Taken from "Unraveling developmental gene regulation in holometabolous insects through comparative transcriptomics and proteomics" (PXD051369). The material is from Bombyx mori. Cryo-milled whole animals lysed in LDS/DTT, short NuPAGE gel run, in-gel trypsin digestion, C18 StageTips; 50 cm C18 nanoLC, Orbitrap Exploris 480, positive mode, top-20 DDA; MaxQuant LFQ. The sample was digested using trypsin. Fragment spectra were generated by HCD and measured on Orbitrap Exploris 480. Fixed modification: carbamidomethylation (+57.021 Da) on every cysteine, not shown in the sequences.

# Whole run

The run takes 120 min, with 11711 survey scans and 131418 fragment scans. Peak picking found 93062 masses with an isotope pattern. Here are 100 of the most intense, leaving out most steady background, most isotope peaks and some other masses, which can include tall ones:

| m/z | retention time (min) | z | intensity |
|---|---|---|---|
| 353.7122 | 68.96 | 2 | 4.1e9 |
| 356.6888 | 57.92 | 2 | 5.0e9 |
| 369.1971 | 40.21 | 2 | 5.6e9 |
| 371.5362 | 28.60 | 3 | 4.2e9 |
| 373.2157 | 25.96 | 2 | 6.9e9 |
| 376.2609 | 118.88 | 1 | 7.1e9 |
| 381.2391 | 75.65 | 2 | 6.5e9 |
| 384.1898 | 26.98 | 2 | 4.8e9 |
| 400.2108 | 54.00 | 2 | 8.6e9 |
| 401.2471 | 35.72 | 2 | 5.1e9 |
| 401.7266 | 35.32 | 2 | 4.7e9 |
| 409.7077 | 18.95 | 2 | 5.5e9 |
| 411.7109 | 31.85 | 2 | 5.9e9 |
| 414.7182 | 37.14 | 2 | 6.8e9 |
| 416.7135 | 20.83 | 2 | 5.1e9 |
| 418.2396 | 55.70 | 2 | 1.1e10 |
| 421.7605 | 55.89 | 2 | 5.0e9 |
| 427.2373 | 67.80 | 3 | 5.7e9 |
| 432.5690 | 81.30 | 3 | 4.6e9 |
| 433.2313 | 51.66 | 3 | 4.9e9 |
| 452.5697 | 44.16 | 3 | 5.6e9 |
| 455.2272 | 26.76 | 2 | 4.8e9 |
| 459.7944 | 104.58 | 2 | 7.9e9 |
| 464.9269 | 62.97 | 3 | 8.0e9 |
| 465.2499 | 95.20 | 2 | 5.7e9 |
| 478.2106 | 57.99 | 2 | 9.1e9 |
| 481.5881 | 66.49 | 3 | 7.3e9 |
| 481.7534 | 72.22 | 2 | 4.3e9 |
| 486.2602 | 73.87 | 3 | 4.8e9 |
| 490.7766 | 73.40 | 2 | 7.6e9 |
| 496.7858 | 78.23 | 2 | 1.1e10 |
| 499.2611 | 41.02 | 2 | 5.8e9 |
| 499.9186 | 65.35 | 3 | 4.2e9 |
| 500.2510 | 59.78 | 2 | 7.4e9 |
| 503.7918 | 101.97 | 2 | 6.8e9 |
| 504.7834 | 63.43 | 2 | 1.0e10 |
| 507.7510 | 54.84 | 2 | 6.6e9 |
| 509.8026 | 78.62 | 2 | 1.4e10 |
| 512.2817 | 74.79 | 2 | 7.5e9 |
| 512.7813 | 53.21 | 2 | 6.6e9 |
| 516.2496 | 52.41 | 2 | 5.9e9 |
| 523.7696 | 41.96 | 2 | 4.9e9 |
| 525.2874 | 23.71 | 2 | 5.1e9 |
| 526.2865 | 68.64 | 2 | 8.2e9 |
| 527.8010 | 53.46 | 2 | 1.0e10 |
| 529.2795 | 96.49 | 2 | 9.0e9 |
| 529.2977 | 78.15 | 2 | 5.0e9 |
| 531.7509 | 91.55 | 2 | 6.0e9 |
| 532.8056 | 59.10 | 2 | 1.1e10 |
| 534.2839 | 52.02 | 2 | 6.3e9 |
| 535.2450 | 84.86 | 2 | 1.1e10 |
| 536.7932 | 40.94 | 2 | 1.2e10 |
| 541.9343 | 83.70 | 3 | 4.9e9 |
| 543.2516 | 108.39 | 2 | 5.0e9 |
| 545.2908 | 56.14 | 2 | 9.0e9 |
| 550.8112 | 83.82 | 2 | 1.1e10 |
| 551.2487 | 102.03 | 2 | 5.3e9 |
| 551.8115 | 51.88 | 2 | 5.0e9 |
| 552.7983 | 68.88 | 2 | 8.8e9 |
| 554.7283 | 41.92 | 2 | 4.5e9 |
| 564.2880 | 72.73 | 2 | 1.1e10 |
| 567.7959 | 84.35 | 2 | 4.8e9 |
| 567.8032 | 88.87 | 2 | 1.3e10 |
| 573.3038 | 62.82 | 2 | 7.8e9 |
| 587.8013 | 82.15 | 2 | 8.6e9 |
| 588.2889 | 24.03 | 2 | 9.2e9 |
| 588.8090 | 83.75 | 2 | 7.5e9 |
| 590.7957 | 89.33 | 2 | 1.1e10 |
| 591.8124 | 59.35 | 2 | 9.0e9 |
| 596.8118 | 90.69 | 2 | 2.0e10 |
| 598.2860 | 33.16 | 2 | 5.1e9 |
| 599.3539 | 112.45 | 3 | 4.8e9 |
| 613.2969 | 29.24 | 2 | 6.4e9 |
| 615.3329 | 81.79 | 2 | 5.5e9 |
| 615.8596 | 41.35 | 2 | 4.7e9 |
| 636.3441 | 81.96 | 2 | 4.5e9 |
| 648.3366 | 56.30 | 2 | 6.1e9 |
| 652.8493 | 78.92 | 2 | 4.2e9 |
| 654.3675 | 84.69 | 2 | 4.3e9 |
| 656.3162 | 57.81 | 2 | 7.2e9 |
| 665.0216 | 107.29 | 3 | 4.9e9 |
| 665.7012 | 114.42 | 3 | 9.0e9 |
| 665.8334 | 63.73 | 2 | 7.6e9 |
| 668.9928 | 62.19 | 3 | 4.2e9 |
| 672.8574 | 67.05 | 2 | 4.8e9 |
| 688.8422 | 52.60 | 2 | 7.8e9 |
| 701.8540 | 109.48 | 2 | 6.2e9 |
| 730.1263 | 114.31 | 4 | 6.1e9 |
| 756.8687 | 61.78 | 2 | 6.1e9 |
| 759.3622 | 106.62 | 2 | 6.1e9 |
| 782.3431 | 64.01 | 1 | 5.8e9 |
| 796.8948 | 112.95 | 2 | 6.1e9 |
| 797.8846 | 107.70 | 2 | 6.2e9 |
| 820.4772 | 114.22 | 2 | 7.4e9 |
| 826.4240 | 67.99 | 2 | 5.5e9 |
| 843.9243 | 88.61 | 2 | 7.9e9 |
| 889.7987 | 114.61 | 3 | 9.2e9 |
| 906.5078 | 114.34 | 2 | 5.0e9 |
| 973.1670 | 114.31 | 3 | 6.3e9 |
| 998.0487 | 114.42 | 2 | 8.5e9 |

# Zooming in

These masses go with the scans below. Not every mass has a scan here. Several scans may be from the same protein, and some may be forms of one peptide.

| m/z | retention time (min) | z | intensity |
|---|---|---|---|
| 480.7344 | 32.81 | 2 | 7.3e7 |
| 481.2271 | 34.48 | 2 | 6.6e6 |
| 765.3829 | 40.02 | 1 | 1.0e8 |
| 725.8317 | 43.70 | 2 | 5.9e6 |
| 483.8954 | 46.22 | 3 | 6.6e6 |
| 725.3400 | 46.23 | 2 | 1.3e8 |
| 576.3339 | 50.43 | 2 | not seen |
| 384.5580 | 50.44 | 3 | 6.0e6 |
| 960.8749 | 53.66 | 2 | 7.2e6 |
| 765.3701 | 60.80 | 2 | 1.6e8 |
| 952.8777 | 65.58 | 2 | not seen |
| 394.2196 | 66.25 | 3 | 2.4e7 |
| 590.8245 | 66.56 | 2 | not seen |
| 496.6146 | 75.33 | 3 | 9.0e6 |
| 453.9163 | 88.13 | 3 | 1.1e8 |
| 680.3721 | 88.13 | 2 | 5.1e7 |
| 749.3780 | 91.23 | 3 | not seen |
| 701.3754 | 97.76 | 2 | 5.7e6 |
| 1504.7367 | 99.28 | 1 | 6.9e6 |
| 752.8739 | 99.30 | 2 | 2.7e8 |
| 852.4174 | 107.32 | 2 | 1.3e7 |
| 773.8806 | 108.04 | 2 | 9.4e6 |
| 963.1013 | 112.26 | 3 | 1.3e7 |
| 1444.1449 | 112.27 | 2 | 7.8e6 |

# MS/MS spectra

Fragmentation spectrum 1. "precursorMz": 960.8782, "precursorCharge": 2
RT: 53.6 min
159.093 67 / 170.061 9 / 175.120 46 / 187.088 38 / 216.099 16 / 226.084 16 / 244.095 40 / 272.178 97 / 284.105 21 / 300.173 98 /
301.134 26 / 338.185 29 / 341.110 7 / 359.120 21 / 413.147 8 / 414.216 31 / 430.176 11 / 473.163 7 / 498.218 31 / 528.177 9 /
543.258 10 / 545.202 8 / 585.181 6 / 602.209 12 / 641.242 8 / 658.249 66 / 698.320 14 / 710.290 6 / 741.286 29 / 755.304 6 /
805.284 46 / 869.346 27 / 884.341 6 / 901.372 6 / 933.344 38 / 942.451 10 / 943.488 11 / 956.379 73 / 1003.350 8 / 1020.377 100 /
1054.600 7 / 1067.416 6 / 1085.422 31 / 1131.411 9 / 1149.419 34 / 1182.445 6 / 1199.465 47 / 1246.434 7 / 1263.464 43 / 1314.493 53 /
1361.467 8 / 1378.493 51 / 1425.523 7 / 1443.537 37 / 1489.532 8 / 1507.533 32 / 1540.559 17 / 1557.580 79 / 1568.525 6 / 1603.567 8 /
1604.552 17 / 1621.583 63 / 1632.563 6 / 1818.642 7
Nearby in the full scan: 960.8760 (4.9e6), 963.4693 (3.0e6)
Peak assignments:
y1	175.120
y2	338.185
y3	498.218
y4	658.249
y5	805.284
y6	933.344
y7	1020.377
y8	1149.419
y9	1263.464
y10	1378.493
y11	1507.533
y12	1621.583
b2	300.173
b3	414.216
b4	543.258
b7	901.372
y5-CH4SO	741.286
y6-CH4SO	869.346
y7-CH4SO	956.379
y7-NH3	1003.350
y8-CH4SO	1085.422
y8-H2O	1131.411
y9-CH4SO	1199.465
y9-NH3	1246.434
y10-CH4SO	1314.493
y10-NH3	1361.467
y11-CH4SO	1443.537
y11-H2O	1489.532
y12-CH4SO	1557.580
y12-H2O	1603.567
y12-NH3	1604.552
b6-NH3	755.304
b7-NH3	884.341
a2	272.178
internal-SQ	216.099
internal-NE-H2O	226.084
internal-NE	244.095
internal-WN	301.134
internal-NED-H2O	341.110
internal-NED	359.120
internal-WNE	430.176
internal-NEDN	473.163
internal-WNED	545.202
Imm-W	159.093
Best match: LWNEDNESQM(ox)CCYR [confident]
From: Niemann-Pick disease type-C2 like protein (NPC2a, Q69FX2)

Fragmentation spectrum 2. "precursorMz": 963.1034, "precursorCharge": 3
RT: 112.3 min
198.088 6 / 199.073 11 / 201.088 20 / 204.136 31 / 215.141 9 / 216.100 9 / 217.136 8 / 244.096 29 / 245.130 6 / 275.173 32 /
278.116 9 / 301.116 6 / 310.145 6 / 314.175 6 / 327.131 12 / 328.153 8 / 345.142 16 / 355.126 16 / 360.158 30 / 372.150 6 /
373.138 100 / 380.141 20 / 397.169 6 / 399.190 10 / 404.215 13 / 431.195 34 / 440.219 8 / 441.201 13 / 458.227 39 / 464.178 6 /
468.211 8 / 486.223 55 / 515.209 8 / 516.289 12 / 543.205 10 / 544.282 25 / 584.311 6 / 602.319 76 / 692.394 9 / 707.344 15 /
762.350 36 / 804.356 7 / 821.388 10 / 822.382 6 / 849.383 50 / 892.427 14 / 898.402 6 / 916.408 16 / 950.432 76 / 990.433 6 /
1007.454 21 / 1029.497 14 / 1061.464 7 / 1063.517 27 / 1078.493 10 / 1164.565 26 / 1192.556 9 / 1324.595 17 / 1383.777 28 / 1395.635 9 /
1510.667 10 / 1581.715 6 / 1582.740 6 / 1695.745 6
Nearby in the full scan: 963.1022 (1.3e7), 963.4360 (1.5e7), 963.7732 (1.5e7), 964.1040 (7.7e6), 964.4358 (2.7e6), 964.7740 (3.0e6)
Peak assignments:
y2	204.136
y3	275.173
y4	404.215
y6	602.319
y7	762.350
y8	849.383
y9	950.432
y10	1063.517
y11	1164.565
y12	1324.595
y13	1395.635
y14	1510.667
y16	1695.745
b3	244.096
b4	373.138
b5	486.223
b9	916.408
b10	1029.497
b11	1192.556
y6-H2O	584.311
b4-H2O	355.126
b5-H2O	468.211
b9-H2O	898.402
a3	216.100
a4	345.142
a5	458.227
internal-AE	201.088
internal-TL	215.141
internal-PF-CO	217.136
internal-PF	245.130
internal-YN	278.116
internal-NAD	301.116
internal-PTE-H2O	310.145
internal-AEI	314.175
internal-PTE	328.153
internal-PFD	360.158
internal-PTEA	399.190
internal-PFDA	431.195
internal-YNAD	464.178
internal-PFDAL	544.282
internal-PFDALY	707.344
Best match: N(deam)GAEIPFDALYNADACTLTSCPTEAGK [fairly confident]
From: Niemann-Pick disease type-C2 like protein (NPC2a, Q69FX2)

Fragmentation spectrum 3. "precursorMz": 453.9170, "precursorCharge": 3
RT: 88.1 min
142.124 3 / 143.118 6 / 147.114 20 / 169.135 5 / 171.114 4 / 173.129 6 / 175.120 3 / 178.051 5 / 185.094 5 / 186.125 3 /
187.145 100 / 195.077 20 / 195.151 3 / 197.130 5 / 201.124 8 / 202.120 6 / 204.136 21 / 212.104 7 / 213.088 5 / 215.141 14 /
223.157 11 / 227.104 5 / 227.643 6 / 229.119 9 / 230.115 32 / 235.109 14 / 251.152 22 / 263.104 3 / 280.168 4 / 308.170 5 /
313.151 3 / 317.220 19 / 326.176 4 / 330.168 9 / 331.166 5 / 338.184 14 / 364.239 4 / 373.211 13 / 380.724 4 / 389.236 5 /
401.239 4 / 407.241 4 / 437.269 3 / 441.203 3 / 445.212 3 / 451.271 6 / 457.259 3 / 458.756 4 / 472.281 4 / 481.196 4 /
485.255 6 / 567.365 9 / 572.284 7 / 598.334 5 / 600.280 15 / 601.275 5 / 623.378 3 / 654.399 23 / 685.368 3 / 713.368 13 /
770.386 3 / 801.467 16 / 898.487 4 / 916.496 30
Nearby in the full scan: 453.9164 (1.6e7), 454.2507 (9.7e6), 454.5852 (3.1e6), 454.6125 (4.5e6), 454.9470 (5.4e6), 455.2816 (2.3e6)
Peak assignments:
y1	147.114
y2	204.136
y3	317.220
y4++	227.643
y5	567.365
y6	654.399
y7	801.467
y7++	401.239
y8	916.496
y8++	458.756
b2	230.115
b3	331.166
y2-H2O	186.125
y8-H2O	898.487
b2-H2O	212.104
b2-NH3	213.088
b3-H2O	313.151
a2	202.120
internal-TLD	330.168
internal-SLH	338.184
internal-LHI	364.239
internal-SLHI	451.271
internal-FSLH	485.255
Best match: TQTLDFSLHIGK [confident]
From: Niemann-Pick disease type-C2 like protein (NPC2a, Q69FX2)

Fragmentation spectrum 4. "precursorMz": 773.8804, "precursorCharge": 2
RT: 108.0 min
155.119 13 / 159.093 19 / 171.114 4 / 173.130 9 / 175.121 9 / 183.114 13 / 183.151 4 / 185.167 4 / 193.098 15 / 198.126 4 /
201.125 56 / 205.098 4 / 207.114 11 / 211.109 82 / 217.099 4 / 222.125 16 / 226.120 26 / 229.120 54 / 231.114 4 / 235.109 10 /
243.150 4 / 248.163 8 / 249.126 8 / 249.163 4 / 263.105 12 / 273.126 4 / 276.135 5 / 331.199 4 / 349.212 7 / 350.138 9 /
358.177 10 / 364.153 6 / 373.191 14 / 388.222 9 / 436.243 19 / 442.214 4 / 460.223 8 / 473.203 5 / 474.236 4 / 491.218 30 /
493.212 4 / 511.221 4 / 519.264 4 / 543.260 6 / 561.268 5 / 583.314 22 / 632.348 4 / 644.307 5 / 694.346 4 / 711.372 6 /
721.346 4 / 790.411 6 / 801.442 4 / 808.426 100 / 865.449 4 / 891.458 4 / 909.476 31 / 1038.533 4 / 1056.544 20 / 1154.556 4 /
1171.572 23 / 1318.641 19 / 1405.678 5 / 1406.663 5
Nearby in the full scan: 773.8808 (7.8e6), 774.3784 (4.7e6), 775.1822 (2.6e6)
Peak assignments:
y2	248.163
y3	349.212
y4	436.243
y5	583.314
y6	711.372
y7	808.426
y8	909.476
y9	1056.544
y10	1171.572
y11	1318.641
y12	1405.678
b2	229.120
b4	491.218
y3-H2O	331.199
y6-NH3	694.346
y7-H2O	790.411
y8-H2O	891.458
y9-H2O	1038.533
b2-H2O	211.109
b3-H2O	358.177
b4-H2O	473.203
a2	201.125
internal-PQ-CO	198.126
internal-SF-CO	207.114
internal-SF-H2O	217.099
internal-PQ	226.120
internal-FT-H2O	231.114
internal-SF	235.109
internal-FT	249.126
internal-FD	263.105
internal-QF	276.135
internal-SFD	350.138
internal-DFT	364.153
internal-PQF	373.191
internal-PQFS	460.223
internal-FTPQ	474.236
internal-FDFT	511.221
internal-PQFST	561.268
Best match: (ac)-VSFDFTPQFSTTK [fairly confident]
From: Niemann-Pick disease type-C2 like protein (NPC2a, Q69FX2)

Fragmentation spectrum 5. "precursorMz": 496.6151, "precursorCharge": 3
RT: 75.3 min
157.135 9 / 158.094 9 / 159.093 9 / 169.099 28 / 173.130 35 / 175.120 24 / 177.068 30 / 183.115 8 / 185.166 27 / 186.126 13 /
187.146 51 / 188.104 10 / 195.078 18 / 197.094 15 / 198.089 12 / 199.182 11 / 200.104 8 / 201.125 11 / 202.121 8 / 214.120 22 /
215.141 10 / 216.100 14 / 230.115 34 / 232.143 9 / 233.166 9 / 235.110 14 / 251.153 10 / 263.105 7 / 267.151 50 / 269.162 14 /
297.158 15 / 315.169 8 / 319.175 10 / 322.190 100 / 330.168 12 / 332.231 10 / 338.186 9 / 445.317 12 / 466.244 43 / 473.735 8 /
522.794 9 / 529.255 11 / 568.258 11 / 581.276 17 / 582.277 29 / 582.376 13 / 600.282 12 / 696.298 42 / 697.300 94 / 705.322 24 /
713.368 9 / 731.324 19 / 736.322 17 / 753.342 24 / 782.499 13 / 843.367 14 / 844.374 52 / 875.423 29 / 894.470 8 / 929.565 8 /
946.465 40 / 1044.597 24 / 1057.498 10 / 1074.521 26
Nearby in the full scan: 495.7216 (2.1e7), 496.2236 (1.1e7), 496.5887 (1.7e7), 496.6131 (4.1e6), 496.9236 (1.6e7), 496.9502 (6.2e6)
Relative to scan 3, the neutral mass is about 128.09 Da heavier. The peaks in common include scan 3's b2. Moved by the same mass: that scan's y2 to 332.231 (y3 here), y3 to 445.317 (y4 here), y6 to 782.499 (y7 here), y7 to 929.565 (y8 here), y8 to 1044.597 (y9 here).
Peak assignments:
y3	332.231
y4	445.317
y5	582.376
y7	782.499
y8	929.565
y9	1044.597
y9++	522.794
b2	230.115
a2	202.121
Best match: TQTLDFSLHIGKK [fairly confident]
From: Niemann-Pick disease type-C2 like protein (NPC2a, Q69FX2)
Probably co-isolated: VNTVQAGLHMDFR, 3+, precursor 496.59. Ions: y1 175.120, b2 214.120, b3 315.169, y2 322.190, y4 568.258, y5 705.322, y7 875.423, y8 946.465, y9 1074.521

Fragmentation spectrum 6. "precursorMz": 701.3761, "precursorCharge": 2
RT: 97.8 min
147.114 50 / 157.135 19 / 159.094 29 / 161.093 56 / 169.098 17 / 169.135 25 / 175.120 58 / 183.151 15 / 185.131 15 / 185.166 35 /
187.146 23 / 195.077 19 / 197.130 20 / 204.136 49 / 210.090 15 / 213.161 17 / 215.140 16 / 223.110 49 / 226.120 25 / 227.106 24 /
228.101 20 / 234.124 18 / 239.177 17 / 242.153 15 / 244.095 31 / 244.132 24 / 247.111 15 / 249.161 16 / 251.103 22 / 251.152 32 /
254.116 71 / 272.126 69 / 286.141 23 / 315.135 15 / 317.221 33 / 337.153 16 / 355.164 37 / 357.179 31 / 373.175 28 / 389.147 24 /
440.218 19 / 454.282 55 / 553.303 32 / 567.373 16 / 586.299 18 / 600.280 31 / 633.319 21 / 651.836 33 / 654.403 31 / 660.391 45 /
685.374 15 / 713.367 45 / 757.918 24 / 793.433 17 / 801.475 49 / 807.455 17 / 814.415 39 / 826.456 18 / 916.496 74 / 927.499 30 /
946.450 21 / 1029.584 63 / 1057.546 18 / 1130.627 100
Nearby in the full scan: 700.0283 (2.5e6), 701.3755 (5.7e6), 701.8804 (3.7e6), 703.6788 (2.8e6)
Compared with scan 3, the neutral mass is about 42.01 Da heavier. Recurring here: scan 3's y1, y2, y3, y6, y7 and y8. Moved by the same mass: scan 3's b2 to 272.126, b3 to 373.175.
Peak assignments:
y1	147.114
y2	204.136
y3	317.221
y4	454.282
y6	654.403
y7	801.475
y8	916.496
y9	1029.584
y10	1130.627
b2	272.126
b3	373.175
b2-H2O	254.116
b3-H2O	355.164
a2	244.132
Best match: (ac)-TQTLDFSLHIGK [fairly confident]
From: Niemann-Pick disease type-C2 like protein (NPC2a, Q69FX2)

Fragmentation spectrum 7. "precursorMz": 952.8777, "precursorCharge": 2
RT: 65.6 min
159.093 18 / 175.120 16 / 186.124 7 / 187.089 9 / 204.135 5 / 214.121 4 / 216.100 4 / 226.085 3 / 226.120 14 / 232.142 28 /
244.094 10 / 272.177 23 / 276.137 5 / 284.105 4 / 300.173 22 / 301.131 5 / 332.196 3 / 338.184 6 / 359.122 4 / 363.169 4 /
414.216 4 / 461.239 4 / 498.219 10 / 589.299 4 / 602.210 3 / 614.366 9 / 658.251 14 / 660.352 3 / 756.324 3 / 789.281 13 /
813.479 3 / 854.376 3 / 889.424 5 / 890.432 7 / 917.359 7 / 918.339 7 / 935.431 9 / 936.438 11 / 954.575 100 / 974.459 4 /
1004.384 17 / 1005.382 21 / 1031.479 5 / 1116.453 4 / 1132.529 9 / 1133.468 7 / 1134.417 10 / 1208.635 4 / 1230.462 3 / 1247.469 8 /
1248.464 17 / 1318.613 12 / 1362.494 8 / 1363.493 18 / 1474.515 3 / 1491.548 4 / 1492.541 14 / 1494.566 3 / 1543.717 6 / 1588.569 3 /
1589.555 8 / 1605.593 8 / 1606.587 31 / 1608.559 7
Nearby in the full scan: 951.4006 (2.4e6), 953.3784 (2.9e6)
Relative to scan 1, the neutral mass is about 16.00 Da lighter. The peaks in common include scan 1's b2, b3, y1, y2, y3 and y4. Moved by the same mass: that scan's y5 to 789.281, y6 to 917.359, y7 to 1004.384, y9 to 1247.469, y10 to 1362.494.
Peak assignments:
y1	175.120
y2	338.184
y3	498.219
y4	658.251
y5	789.281
y6	917.359
y7	1004.384
y9	1247.469
y10	1362.494
y11	1491.548
y12	1605.593
b2	300.173
b3	414.216
b9	1116.453
y11-NH3	1474.515
y12-NH3	1588.569
b10-NH3	1230.462
a2	272.177
internal-NED	359.122
Imm-W	159.093
y7 isotope	1005.382
Best match: LWNEDNESQMCCYR [confident]
From: Niemann-Pick disease type-C2 like protein (NPC2a, Q69FX2)

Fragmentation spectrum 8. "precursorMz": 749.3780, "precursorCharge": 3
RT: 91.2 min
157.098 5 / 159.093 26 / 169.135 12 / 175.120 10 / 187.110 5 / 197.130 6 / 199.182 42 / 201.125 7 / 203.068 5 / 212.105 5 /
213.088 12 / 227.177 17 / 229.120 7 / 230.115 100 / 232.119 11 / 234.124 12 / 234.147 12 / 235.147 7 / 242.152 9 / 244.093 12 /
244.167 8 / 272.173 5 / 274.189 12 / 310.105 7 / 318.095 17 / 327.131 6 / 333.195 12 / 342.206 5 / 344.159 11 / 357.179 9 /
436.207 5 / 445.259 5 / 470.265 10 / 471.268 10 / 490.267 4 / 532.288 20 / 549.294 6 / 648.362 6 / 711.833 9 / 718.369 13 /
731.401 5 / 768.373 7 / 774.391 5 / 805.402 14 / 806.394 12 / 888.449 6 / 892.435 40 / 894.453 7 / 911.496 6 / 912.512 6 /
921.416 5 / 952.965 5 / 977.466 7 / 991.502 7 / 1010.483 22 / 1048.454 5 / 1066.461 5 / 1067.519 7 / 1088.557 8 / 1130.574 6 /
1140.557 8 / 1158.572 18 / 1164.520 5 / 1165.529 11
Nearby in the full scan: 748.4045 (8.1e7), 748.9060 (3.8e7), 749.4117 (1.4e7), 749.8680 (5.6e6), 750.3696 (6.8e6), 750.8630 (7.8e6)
Peak assignments:
y1	175.120
y4	445.259
y5	532.288
y6	718.369
y7	805.402
y8	892.435
y9	991.502
y10	1088.557
y14++	774.391
y16++	888.449
y17++	952.965
y18++	1010.483
b2	227.177
b3	342.206
b10	1158.572
b10-H2O	1140.557
a2	199.182
a10	1130.574
Imm-W	159.093
Best match: LLDELDRESSPVSSWSNVGR [confident]
From: Lysosomal-associated transmembrane protein 4A (692592, A0A8R2GCJ5)

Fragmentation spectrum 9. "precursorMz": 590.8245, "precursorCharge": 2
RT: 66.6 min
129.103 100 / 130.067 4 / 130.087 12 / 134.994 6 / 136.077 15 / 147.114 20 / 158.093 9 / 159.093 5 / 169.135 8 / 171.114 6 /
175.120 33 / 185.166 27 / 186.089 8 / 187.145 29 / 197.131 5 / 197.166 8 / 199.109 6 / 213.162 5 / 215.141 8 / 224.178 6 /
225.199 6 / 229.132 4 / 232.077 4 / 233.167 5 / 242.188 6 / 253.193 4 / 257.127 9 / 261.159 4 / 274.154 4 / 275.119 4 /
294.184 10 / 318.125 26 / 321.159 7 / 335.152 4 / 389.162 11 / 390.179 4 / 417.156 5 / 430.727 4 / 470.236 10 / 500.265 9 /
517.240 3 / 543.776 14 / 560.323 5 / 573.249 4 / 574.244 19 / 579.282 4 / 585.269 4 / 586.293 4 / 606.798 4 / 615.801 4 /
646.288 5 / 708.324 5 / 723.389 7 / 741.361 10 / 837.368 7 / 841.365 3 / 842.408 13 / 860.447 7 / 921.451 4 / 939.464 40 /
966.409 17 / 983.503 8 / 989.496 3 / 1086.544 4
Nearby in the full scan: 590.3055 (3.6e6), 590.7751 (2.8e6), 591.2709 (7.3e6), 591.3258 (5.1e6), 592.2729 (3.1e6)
Peak assignments:
y1	147.114
y2	294.184
y6	741.361
y7	842.408
y8	939.464
y8++	470.236
b2	242.188
y1-H2O	129.103
y1-NH3	130.087
y8-H2O	921.451
b2-H2O	224.178
Best match: KLPTGNFEFK [confident]
From: Niemann-Pick disease type-C2 like protein (NPC2a, Q69FX2)

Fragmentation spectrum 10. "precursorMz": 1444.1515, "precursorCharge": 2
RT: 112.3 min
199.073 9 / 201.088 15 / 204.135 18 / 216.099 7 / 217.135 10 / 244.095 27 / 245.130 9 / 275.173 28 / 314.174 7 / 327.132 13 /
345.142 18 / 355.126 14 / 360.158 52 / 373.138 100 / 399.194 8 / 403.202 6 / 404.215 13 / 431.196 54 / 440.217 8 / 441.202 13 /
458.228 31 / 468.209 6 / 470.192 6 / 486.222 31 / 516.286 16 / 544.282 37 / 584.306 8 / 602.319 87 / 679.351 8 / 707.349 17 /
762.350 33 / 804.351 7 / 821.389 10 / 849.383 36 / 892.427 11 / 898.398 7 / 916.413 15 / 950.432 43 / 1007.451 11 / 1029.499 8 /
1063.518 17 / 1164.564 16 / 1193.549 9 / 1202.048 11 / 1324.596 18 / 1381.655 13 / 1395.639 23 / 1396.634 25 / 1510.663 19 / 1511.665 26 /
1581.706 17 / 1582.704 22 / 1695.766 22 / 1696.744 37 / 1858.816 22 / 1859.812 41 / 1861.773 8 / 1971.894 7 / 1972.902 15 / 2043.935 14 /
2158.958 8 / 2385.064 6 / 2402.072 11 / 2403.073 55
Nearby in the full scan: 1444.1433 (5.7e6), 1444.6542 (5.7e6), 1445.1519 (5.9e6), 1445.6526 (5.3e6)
Same neutral mass as scan 2, at another charge and at about the same time. Shared peaks include that scan's y7, y8, y9, y10, y11, y12, y13 and y14.
Peak assignments:
y2	204.135
y3	275.173
y4	404.215
y6	602.319
y7	762.350
y8	849.383
y9	950.432
y10	1063.518
y11	1164.564
y12	1324.596
y13	1395.639
y14	1510.663
y15	1581.706
y17	1858.816
y18	1971.894
y22	2402.072
b3	244.095
b4	373.138
b5	486.222
b9	916.413
b10	1029.499
y6-H2O	584.306
y22-NH3	2385.064
b4-H2O	355.126
b5-H2O	468.209
b9-H2O	898.398
a3	216.099
a4	345.142
a5	458.228
internal-AE	201.088
internal-PF-CO	217.135
internal-PF	245.130
internal-AEI	314.174
internal-PFD	360.158
internal-PFDA	431.196
internal-PFDAL	544.282
internal-PFDALY	707.349
y13 isotope	1396.634
y14 isotope	1511.665
y15 isotope	1582.704
y17 isotope	1859.812
y18 isotope	1972.902
Best match: N(deam)GAEIPFDALYNADACTLTSCPTEAGK [fairly confident]
From: Niemann-Pick disease type-C2 like protein (NPC2a, Q69FX2)

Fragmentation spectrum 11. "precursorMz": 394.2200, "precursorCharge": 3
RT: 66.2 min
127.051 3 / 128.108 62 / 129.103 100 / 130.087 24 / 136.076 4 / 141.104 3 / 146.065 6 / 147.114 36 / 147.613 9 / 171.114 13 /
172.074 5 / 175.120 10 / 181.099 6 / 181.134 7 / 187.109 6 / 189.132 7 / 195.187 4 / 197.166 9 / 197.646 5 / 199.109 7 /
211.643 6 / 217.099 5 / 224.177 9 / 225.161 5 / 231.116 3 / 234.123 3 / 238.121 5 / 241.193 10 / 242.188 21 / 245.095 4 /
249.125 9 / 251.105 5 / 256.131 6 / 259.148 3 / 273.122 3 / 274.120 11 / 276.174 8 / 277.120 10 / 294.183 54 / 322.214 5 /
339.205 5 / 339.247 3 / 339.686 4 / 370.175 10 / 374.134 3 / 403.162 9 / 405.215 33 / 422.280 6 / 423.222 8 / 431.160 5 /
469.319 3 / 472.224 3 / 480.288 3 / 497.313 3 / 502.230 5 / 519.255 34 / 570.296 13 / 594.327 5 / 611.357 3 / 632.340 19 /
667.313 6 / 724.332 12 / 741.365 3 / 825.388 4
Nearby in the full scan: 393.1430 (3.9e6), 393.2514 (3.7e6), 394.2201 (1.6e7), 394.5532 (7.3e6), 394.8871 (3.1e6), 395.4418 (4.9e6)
Same neutral mass as scan 9, at another charge and at about the same time. The peaks in common include that scan's b2, y1, y2 and y6.
Peak assignments:
y1	147.114
y2	294.183
y3	423.222
y4	570.296
y6	741.365
b2	242.188
b5	497.313
b6	611.357
y1-H2O	129.103
y1-NH3	130.087
y2-H2O	276.174
y3-H2O	405.215
y5-NH3	667.313
y6-NH3	724.332
y7-NH3	825.388
b2-H2O	224.177
b2-NH3	225.161
b3-NH3	322.214
b4-H2O	422.280
b4-H2O++	211.643
b5-NH3	480.288
b6-NH3	594.327
a5	469.319
internal-PTG-H2O	238.121
internal-PTG	256.131
internal-TGN	273.122
internal-PTGN	370.175
Best match: KLPTGNFEFK [confident]
From: Niemann-Pick disease type-C2 like protein (NPC2a, Q69FX2)

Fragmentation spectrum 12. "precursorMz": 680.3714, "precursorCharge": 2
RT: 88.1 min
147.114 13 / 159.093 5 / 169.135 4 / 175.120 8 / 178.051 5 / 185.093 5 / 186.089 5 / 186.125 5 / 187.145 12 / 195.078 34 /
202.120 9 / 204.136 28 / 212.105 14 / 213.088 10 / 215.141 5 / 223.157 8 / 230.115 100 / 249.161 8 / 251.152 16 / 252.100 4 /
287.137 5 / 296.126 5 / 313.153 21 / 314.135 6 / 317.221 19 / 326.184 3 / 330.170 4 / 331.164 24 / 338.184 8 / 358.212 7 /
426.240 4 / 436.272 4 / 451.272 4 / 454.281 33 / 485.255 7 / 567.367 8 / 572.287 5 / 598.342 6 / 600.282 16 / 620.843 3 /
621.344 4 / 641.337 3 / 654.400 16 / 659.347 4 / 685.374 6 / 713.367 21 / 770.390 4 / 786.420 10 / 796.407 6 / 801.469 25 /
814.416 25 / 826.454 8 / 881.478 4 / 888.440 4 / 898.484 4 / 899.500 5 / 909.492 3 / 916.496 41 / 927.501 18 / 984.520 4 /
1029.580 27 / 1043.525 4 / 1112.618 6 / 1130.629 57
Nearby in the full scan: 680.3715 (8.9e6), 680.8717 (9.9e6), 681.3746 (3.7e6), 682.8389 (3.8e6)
Same neutral mass as scan 3, in a different charge state and at about the same time. Shared peaks include that scan's b3, y1, y2, y3, y5, y6, y7 and y8.
Peak assignments:
y1	147.114
y2	204.136
y3	317.221
y4	454.281
y5	567.367
y6	654.400
y7	801.469
y8	916.496
y9	1029.580
y10	1130.629
b2	230.115
b3	331.164
b9	1043.525
y2-H2O	186.125
y4-H2O	436.272
y8-H2O	898.484
y10-H2O	1112.618
y11-H2O++	620.843
b2-H2O	212.105
b2-NH3	213.088
b3-H2O	313.153
b3-NH3	314.135
b4-H2O	426.240
a2	202.120
internal-TL-CO	187.145
internal-TL	215.141
internal-LH-CO	223.157
internal-LH	251.152
internal-TLD	330.170
internal-SLH	338.184
internal-SLHI	451.272
internal-FSLH	485.255
y11-H2O++ isotope	621.344
Best match: TQTLDFSLHIGK [confident]
From: Niemann-Pick disease type-C2 like protein (NPC2a, Q69FX2)

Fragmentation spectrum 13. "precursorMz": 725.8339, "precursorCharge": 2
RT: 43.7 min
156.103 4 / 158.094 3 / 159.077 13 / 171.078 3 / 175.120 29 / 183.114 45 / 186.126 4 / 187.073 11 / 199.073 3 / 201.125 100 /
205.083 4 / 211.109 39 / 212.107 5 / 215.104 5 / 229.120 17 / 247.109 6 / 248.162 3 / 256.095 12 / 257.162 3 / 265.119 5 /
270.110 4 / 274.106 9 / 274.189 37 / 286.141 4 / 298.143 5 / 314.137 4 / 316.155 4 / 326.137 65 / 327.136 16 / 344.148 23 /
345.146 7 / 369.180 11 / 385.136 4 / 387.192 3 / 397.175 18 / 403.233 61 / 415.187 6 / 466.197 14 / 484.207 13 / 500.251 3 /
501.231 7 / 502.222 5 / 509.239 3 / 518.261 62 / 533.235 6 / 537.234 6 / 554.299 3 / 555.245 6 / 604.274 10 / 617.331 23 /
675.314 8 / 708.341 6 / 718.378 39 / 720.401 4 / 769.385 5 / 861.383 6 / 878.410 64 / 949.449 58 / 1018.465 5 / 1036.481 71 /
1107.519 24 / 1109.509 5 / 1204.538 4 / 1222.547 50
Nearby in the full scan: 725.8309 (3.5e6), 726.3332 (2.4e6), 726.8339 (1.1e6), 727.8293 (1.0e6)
Peak assignments:
y1	175.120
y2	274.189
y3	403.233
y4	518.261
y5	617.331
y6	718.378
y7	878.410
y8	949.449
y9	1036.481
y10	1107.519
y11	1222.547
b2	229.120
b3	344.148
b4	415.187
b5	502.222
y1-NH3	158.094
y2-NH3	257.162
y4-H2O	500.251
y4-NH3	501.231
y7-NH3	861.383
y9-H2O	1018.465
y11-H2O	1204.538
b2-H2O	211.109
b3-H2O	326.137
b4-H2O	397.175
b5-H2O	484.207
b6-H2O	555.245
a2	201.125
a3	316.155
a4	387.192
internal-AS	159.077
internal-DA	187.073
internal-VD	215.104
internal-DAS-H2O	256.095
internal-DAS	274.106
internal-VDA	286.141
internal-DASA	345.146
Best match: EVDASACTVN(deam)EVR [confident]
From: Niemann-Pick disease type-C2 like protein (NPC2a, Q69FX2)

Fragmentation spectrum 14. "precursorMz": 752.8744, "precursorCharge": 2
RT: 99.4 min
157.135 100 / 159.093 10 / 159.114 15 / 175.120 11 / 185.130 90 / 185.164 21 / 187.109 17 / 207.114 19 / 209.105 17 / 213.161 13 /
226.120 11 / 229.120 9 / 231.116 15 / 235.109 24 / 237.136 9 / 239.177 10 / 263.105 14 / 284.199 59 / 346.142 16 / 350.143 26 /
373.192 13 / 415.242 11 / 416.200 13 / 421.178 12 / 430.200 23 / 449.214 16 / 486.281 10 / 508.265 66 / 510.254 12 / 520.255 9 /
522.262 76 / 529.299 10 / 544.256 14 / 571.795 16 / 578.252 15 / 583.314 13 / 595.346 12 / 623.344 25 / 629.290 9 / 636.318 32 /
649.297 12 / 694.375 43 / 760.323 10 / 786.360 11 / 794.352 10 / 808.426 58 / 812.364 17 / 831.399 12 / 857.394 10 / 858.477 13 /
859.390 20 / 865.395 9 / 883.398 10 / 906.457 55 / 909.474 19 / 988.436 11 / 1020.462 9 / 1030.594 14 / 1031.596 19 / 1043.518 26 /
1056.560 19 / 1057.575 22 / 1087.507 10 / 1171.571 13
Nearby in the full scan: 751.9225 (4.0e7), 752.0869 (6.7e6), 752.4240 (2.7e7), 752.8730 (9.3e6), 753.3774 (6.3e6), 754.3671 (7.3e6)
Against scan 4, the neutral mass is about 42.01 Da lighter. The peaks in common include that scan's y5, y7, y8 and y10. Moved by the same mass: scan 4's b2 to 187.109.
Peak assignments:
y5	583.314
y7	808.426
y8	909.474
y10	1171.571
b2	187.109
a2	159.114
Best match: VSFDFTPQFSTTK [fairly confident]
From: Niemann-Pick disease type-C2 like protein (NPC2a, Q69FX2)

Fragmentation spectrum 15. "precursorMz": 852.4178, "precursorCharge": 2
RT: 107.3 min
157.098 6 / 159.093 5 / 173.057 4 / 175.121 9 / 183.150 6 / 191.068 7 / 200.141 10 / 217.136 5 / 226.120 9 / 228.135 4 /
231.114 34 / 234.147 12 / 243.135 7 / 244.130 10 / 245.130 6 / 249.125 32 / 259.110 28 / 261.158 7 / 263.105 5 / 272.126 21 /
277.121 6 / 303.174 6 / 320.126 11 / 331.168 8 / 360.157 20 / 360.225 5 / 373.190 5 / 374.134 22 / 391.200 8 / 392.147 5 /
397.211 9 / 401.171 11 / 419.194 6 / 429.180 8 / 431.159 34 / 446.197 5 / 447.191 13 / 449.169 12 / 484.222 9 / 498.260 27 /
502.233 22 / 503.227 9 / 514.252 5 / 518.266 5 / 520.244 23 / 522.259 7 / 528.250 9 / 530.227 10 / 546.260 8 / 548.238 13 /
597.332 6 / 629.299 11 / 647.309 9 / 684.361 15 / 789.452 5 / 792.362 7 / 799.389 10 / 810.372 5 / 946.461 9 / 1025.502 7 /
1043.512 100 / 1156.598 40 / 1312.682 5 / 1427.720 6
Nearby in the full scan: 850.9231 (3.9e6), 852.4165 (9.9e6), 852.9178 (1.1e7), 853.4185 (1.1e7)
Peak assignments:
y2	234.147
y3	397.211
y4	498.260
y5	597.332
y6	684.361
y7	799.389
y8	946.461
y9	1043.512
y9++	522.259
y10	1156.598
y12	1312.682
y13	1427.720
b2	277.121
b3	392.147
b4	449.169
b5	548.238
y9-H2O	1025.502
b2-H2O	259.110
b3-H2O	374.134
b4-H2O	431.159
b5-H2O	530.227
a2	249.125
a5	520.244
internal-GV	157.098
internal-DG	173.057
internal-PF-CO	217.136
internal-PF	245.130
internal-FD	263.105
internal-DGV	272.126
internal-FDG	320.126
internal-PFD	360.157
internal-FDGV	419.194
internal-PFDS	447.191
internal-PFDSV	546.260
internal-PFDSVT	647.309
Best match: EFDGVLPFDSVTYSK [confident]
From: Uncharacterized protein (A0A8R1WL49)

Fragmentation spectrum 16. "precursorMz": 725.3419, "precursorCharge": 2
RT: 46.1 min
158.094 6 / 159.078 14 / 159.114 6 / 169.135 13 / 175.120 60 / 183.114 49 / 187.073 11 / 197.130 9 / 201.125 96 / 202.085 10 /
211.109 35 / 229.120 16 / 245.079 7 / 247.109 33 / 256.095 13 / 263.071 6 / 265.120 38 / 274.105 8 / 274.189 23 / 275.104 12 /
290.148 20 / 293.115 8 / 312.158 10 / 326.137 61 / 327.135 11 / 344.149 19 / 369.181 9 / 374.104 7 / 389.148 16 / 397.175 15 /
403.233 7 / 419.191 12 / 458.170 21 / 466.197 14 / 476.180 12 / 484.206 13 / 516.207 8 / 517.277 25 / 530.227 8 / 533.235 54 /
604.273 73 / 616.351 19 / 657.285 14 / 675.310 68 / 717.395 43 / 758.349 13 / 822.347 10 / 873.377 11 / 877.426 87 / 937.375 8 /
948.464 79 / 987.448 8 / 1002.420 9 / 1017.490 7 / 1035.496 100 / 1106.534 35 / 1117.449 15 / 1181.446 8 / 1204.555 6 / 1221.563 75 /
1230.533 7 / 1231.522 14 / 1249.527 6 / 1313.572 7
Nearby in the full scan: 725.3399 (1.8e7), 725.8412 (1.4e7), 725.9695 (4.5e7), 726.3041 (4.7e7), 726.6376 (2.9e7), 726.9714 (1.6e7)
Against scan 13, this peptide measures about 0.98 Da lighter. Shared peaks include that scan's b2, b3, y1, y2 and y3. Shifted by that mass: scan 13's y4 to 517.277, y5 to 616.351, y6 to 717.395, y7 to 877.426, y8 to 948.464.
Peak assignments:
y1	175.120
y2	274.189
y3	403.233
y4	517.277
y5	616.351
y6	717.395
y7	877.426
y8	948.464
y9	1035.496
y10	1106.534
y11	1221.563
b2	229.120
b3	344.149
y1-NH3	158.094
y9-H2O	1017.490
b2-H2O	211.109
b3-H2O	326.137
b4-H2O	397.175
b5-H2O	484.206
a2	201.125
internal-AS	159.078
internal-DA	187.073
internal-DAS-H2O	256.095
internal-DAS	274.105
Best match: EVDASACTVNEVR [confident]
From: Niemann-Pick disease type-C2 like protein (NPC2a, Q69FX2)

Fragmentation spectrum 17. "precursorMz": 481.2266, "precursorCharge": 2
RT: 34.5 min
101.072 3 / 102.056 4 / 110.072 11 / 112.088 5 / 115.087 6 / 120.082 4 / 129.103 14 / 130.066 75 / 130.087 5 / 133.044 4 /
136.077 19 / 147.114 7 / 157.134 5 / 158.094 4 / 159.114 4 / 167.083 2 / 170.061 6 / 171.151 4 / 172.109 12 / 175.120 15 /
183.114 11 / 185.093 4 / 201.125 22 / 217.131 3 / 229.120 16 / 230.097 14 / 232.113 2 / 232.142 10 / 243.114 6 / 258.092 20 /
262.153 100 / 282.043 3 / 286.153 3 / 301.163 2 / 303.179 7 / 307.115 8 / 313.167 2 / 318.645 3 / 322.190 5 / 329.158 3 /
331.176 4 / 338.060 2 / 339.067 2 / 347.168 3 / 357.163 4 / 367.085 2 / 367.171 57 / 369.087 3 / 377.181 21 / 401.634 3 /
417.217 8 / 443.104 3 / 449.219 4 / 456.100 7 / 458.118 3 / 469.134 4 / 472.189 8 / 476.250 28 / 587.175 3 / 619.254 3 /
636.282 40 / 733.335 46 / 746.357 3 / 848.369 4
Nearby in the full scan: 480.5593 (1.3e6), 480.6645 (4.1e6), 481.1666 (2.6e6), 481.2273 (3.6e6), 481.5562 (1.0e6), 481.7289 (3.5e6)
Peak assignments:
y1	175.120
y2	262.153
y3	377.181
y4	476.250
y5	636.282
y5++	318.645
y6	733.335
y6++	367.171
y7	848.369
b2	229.120
y1-NH3	158.094
y5-NH3	619.254
a2	201.125
internal-PC-CO	230.097
internal-PC	258.092
internal-PCV	357.163
internal-DPCV	472.189
Imm-R-NH3	112.088
Imm-C(cam)	133.044
Best match: IDPCVN(deam)SR [confident]
From: Niemann-Pick disease type-C2 like protein (NPC2a, Q69FX2)

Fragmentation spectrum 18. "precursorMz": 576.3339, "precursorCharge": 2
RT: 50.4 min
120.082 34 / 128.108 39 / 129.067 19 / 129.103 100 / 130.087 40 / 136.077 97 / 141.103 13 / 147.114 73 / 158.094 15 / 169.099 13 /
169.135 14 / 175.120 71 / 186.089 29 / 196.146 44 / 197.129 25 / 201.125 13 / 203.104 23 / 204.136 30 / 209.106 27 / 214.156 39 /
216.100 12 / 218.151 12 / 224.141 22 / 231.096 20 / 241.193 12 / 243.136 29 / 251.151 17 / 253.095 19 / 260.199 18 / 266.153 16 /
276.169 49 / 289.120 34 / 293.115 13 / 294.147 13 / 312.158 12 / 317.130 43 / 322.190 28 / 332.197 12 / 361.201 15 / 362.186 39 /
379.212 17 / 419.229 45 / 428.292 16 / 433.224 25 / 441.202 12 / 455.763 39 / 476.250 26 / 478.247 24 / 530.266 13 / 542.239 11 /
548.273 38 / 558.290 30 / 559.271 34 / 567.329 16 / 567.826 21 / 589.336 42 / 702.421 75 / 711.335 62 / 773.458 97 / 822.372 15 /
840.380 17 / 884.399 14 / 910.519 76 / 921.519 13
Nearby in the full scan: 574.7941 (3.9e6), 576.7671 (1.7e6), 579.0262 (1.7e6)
Peak assignments:
y1	175.120
y2	276.169
y4	476.250
y5	589.336
y6	702.421
y7	773.458
y8	910.519
y8++	455.763
b3	379.212
y1-NH3	158.094
b2-H2O	224.141
b3-H2O	361.201
b3-NH3	362.186
b4-NH3	433.224
a2	214.156
parent-H2O++	567.329
parent-NH3++	567.826
internal-IHA	322.190
Best match: QIHALIAETR [confident]
From: Lysosomal-associated transmembrane protein 4A (692592, A0A8R2GCJ5)

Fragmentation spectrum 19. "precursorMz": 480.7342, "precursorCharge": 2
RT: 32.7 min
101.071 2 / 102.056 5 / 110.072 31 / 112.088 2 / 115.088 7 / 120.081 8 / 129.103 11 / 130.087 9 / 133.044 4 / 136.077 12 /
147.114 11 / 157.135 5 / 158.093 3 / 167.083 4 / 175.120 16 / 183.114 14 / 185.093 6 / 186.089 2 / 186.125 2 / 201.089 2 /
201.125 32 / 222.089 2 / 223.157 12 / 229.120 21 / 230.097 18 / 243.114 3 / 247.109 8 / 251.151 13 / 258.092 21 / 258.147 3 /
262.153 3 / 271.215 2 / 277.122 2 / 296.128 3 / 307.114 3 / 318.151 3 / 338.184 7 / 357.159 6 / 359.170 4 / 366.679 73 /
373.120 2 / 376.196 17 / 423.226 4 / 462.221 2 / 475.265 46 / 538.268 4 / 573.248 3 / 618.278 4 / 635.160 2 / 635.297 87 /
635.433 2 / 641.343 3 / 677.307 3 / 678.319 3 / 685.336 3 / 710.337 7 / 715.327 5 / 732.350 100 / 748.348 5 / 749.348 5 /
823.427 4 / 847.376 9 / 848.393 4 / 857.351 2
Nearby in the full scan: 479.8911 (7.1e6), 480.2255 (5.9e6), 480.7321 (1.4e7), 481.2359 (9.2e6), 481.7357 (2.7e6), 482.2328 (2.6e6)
Relative to scan 17, the neutral mass is about 0.98 Da lighter. Recurring here: scan 17's b2, y1 and y2. Moved by the same mass, divided by the ion's charge: that scan's y3 to 376.196, y4 to 475.265, y5 to 635.297, y5++ to 318.151, y6 to 732.350.
Peak assignments:
y1	175.120
y2	262.153
y3	376.196
y4	475.265
y5	635.297
y5++	318.151
y6	732.350
y6++	366.679
y7	847.376
b2	229.120
y1-NH3	158.093
y3-NH3	359.170
y6-NH3	715.327
a2	201.125
internal-PC-CO	230.097
internal-PC	258.092
internal-PCV	357.159
internal-DPC	373.120
Imm-R-NH3	112.088
Imm-C(cam)	133.044
Best match: IDPCVNSR [confident]
From: Niemann-Pick disease type-C2 like protein (NPC2a, Q69FX2)
Probably co-isolated: HLTGEFEK, 2+, precursor 480.74. Ions: y1 147.114, b2 251.151, y3 423.226, b5 538.268, b6 685.336, y6 710.337, y7 823.427

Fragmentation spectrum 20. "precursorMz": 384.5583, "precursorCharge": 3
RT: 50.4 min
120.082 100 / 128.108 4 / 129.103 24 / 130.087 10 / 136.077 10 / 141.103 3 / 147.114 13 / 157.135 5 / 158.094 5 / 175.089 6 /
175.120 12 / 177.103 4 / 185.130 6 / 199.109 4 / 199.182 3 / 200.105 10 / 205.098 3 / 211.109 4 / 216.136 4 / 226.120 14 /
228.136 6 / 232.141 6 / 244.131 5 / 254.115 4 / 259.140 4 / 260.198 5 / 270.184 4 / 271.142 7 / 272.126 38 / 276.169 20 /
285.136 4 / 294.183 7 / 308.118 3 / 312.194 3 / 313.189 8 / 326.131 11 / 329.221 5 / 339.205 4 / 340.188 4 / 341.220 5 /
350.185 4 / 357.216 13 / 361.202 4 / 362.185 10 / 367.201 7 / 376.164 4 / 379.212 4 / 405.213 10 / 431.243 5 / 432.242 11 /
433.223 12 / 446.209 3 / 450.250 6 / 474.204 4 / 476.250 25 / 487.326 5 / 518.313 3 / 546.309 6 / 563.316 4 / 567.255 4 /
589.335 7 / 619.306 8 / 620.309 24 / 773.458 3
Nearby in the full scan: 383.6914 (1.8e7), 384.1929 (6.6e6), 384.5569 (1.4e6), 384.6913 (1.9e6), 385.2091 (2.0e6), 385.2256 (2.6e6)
The same neutral mass as scan 18, in a different charge state and at about the same time. The peaks in common include that scan's b3, y1, y2, y4, y5 and y7.
Peak assignments:
y1	175.120
y2	276.169
y3	405.213
y4	476.250
y5	589.335
y7	773.458
b3	379.212
b4	450.250
y1-NH3	158.094
y2-NH3	259.140
b3-H2O	361.202
b3-NH3	362.185
b4-H2O	432.242
b4-NH3	433.223
b5-NH3	546.309
Best match: QIHALIAETR [confident]
From: Lysosomal-associated transmembrane protein 4A (692592, A0A8R2GCJ5)

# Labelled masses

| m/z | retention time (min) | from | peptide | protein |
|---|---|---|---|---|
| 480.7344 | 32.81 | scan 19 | IDPCVNSR | NPC2a |
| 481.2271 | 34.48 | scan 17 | IDPCVN(deam)SR | NPC2a |
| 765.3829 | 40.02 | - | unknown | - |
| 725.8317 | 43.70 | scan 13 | EVDASACTVN(deam)EVR | NPC2a |
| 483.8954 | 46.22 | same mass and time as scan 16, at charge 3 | EVDASACTVNEVR | NPC2a |
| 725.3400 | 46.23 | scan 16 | EVDASACTVNEVR | NPC2a |
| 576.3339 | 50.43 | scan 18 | QIHALIAETR | Lysosomal-associated transmembrane protein 4A (A0A8R2GCJ5) |
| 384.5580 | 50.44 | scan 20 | QIHALIAETR | Lysosomal-associated transmembrane protein 4A (A0A8R2GCJ5) |
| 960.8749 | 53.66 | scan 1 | LWNEDNESQM(ox)CCYR | NPC2a |
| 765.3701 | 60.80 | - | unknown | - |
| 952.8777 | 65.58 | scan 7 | LWNEDNESQMCCYR | NPC2a |
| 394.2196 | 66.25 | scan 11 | KLPTGNFEFK | NPC2a |
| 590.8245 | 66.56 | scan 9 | KLPTGNFEFK | NPC2a |
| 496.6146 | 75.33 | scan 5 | TQTLDFSLHIGKK | NPC2a |
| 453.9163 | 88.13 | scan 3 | TQTLDFSLHIGK | NPC2a |
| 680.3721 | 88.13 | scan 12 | TQTLDFSLHIGK | NPC2a |
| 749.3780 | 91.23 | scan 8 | LLDELDRESSPVSSWSNVGR | Lysosomal-associated transmembrane protein 4A (A0A8R2GCJ5) |
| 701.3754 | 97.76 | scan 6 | (ac)-TQTLDFSLHIGK | NPC2a |
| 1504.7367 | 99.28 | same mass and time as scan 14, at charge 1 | VSFDFTPQFSTTK | NPC2a |
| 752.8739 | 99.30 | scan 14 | VSFDFTPQFSTTK | NPC2a |
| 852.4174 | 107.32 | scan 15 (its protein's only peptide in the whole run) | EFDGVLPFDSVTYSK | Uncharacterized protein (A0A8R1WL49) (rests on one peptide) |
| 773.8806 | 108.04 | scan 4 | (ac)-VSFDFTPQFSTTK | NPC2a |
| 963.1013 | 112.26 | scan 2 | N(deam)GAEIPFDALYNADACTLTSCPTEAGK | NPC2a |
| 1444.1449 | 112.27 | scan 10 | N(deam)GAEIPFDALYNADACTLTSCPTEAGK | NPC2a |

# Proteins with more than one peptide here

- Scans 1, 2, 3, 4, 5, 6, 7, 9, 10, 11, 12, 13, 14, 16, 17 and 19: 8 peptides of Niemann-Pick disease type-C2 like protein (NPC2a, Q69FX2). These scans cover residues 30-50, 62-74, 84-132 and 135-148 of its 154 residues.
- Scans 8, 18 and 20: 2 peptides of Lysosomal-associated transmembrane protein 4A (692592, A0A8R2GCJ5). These scans cover residues 55-74 and 166-175 of its 323 residues.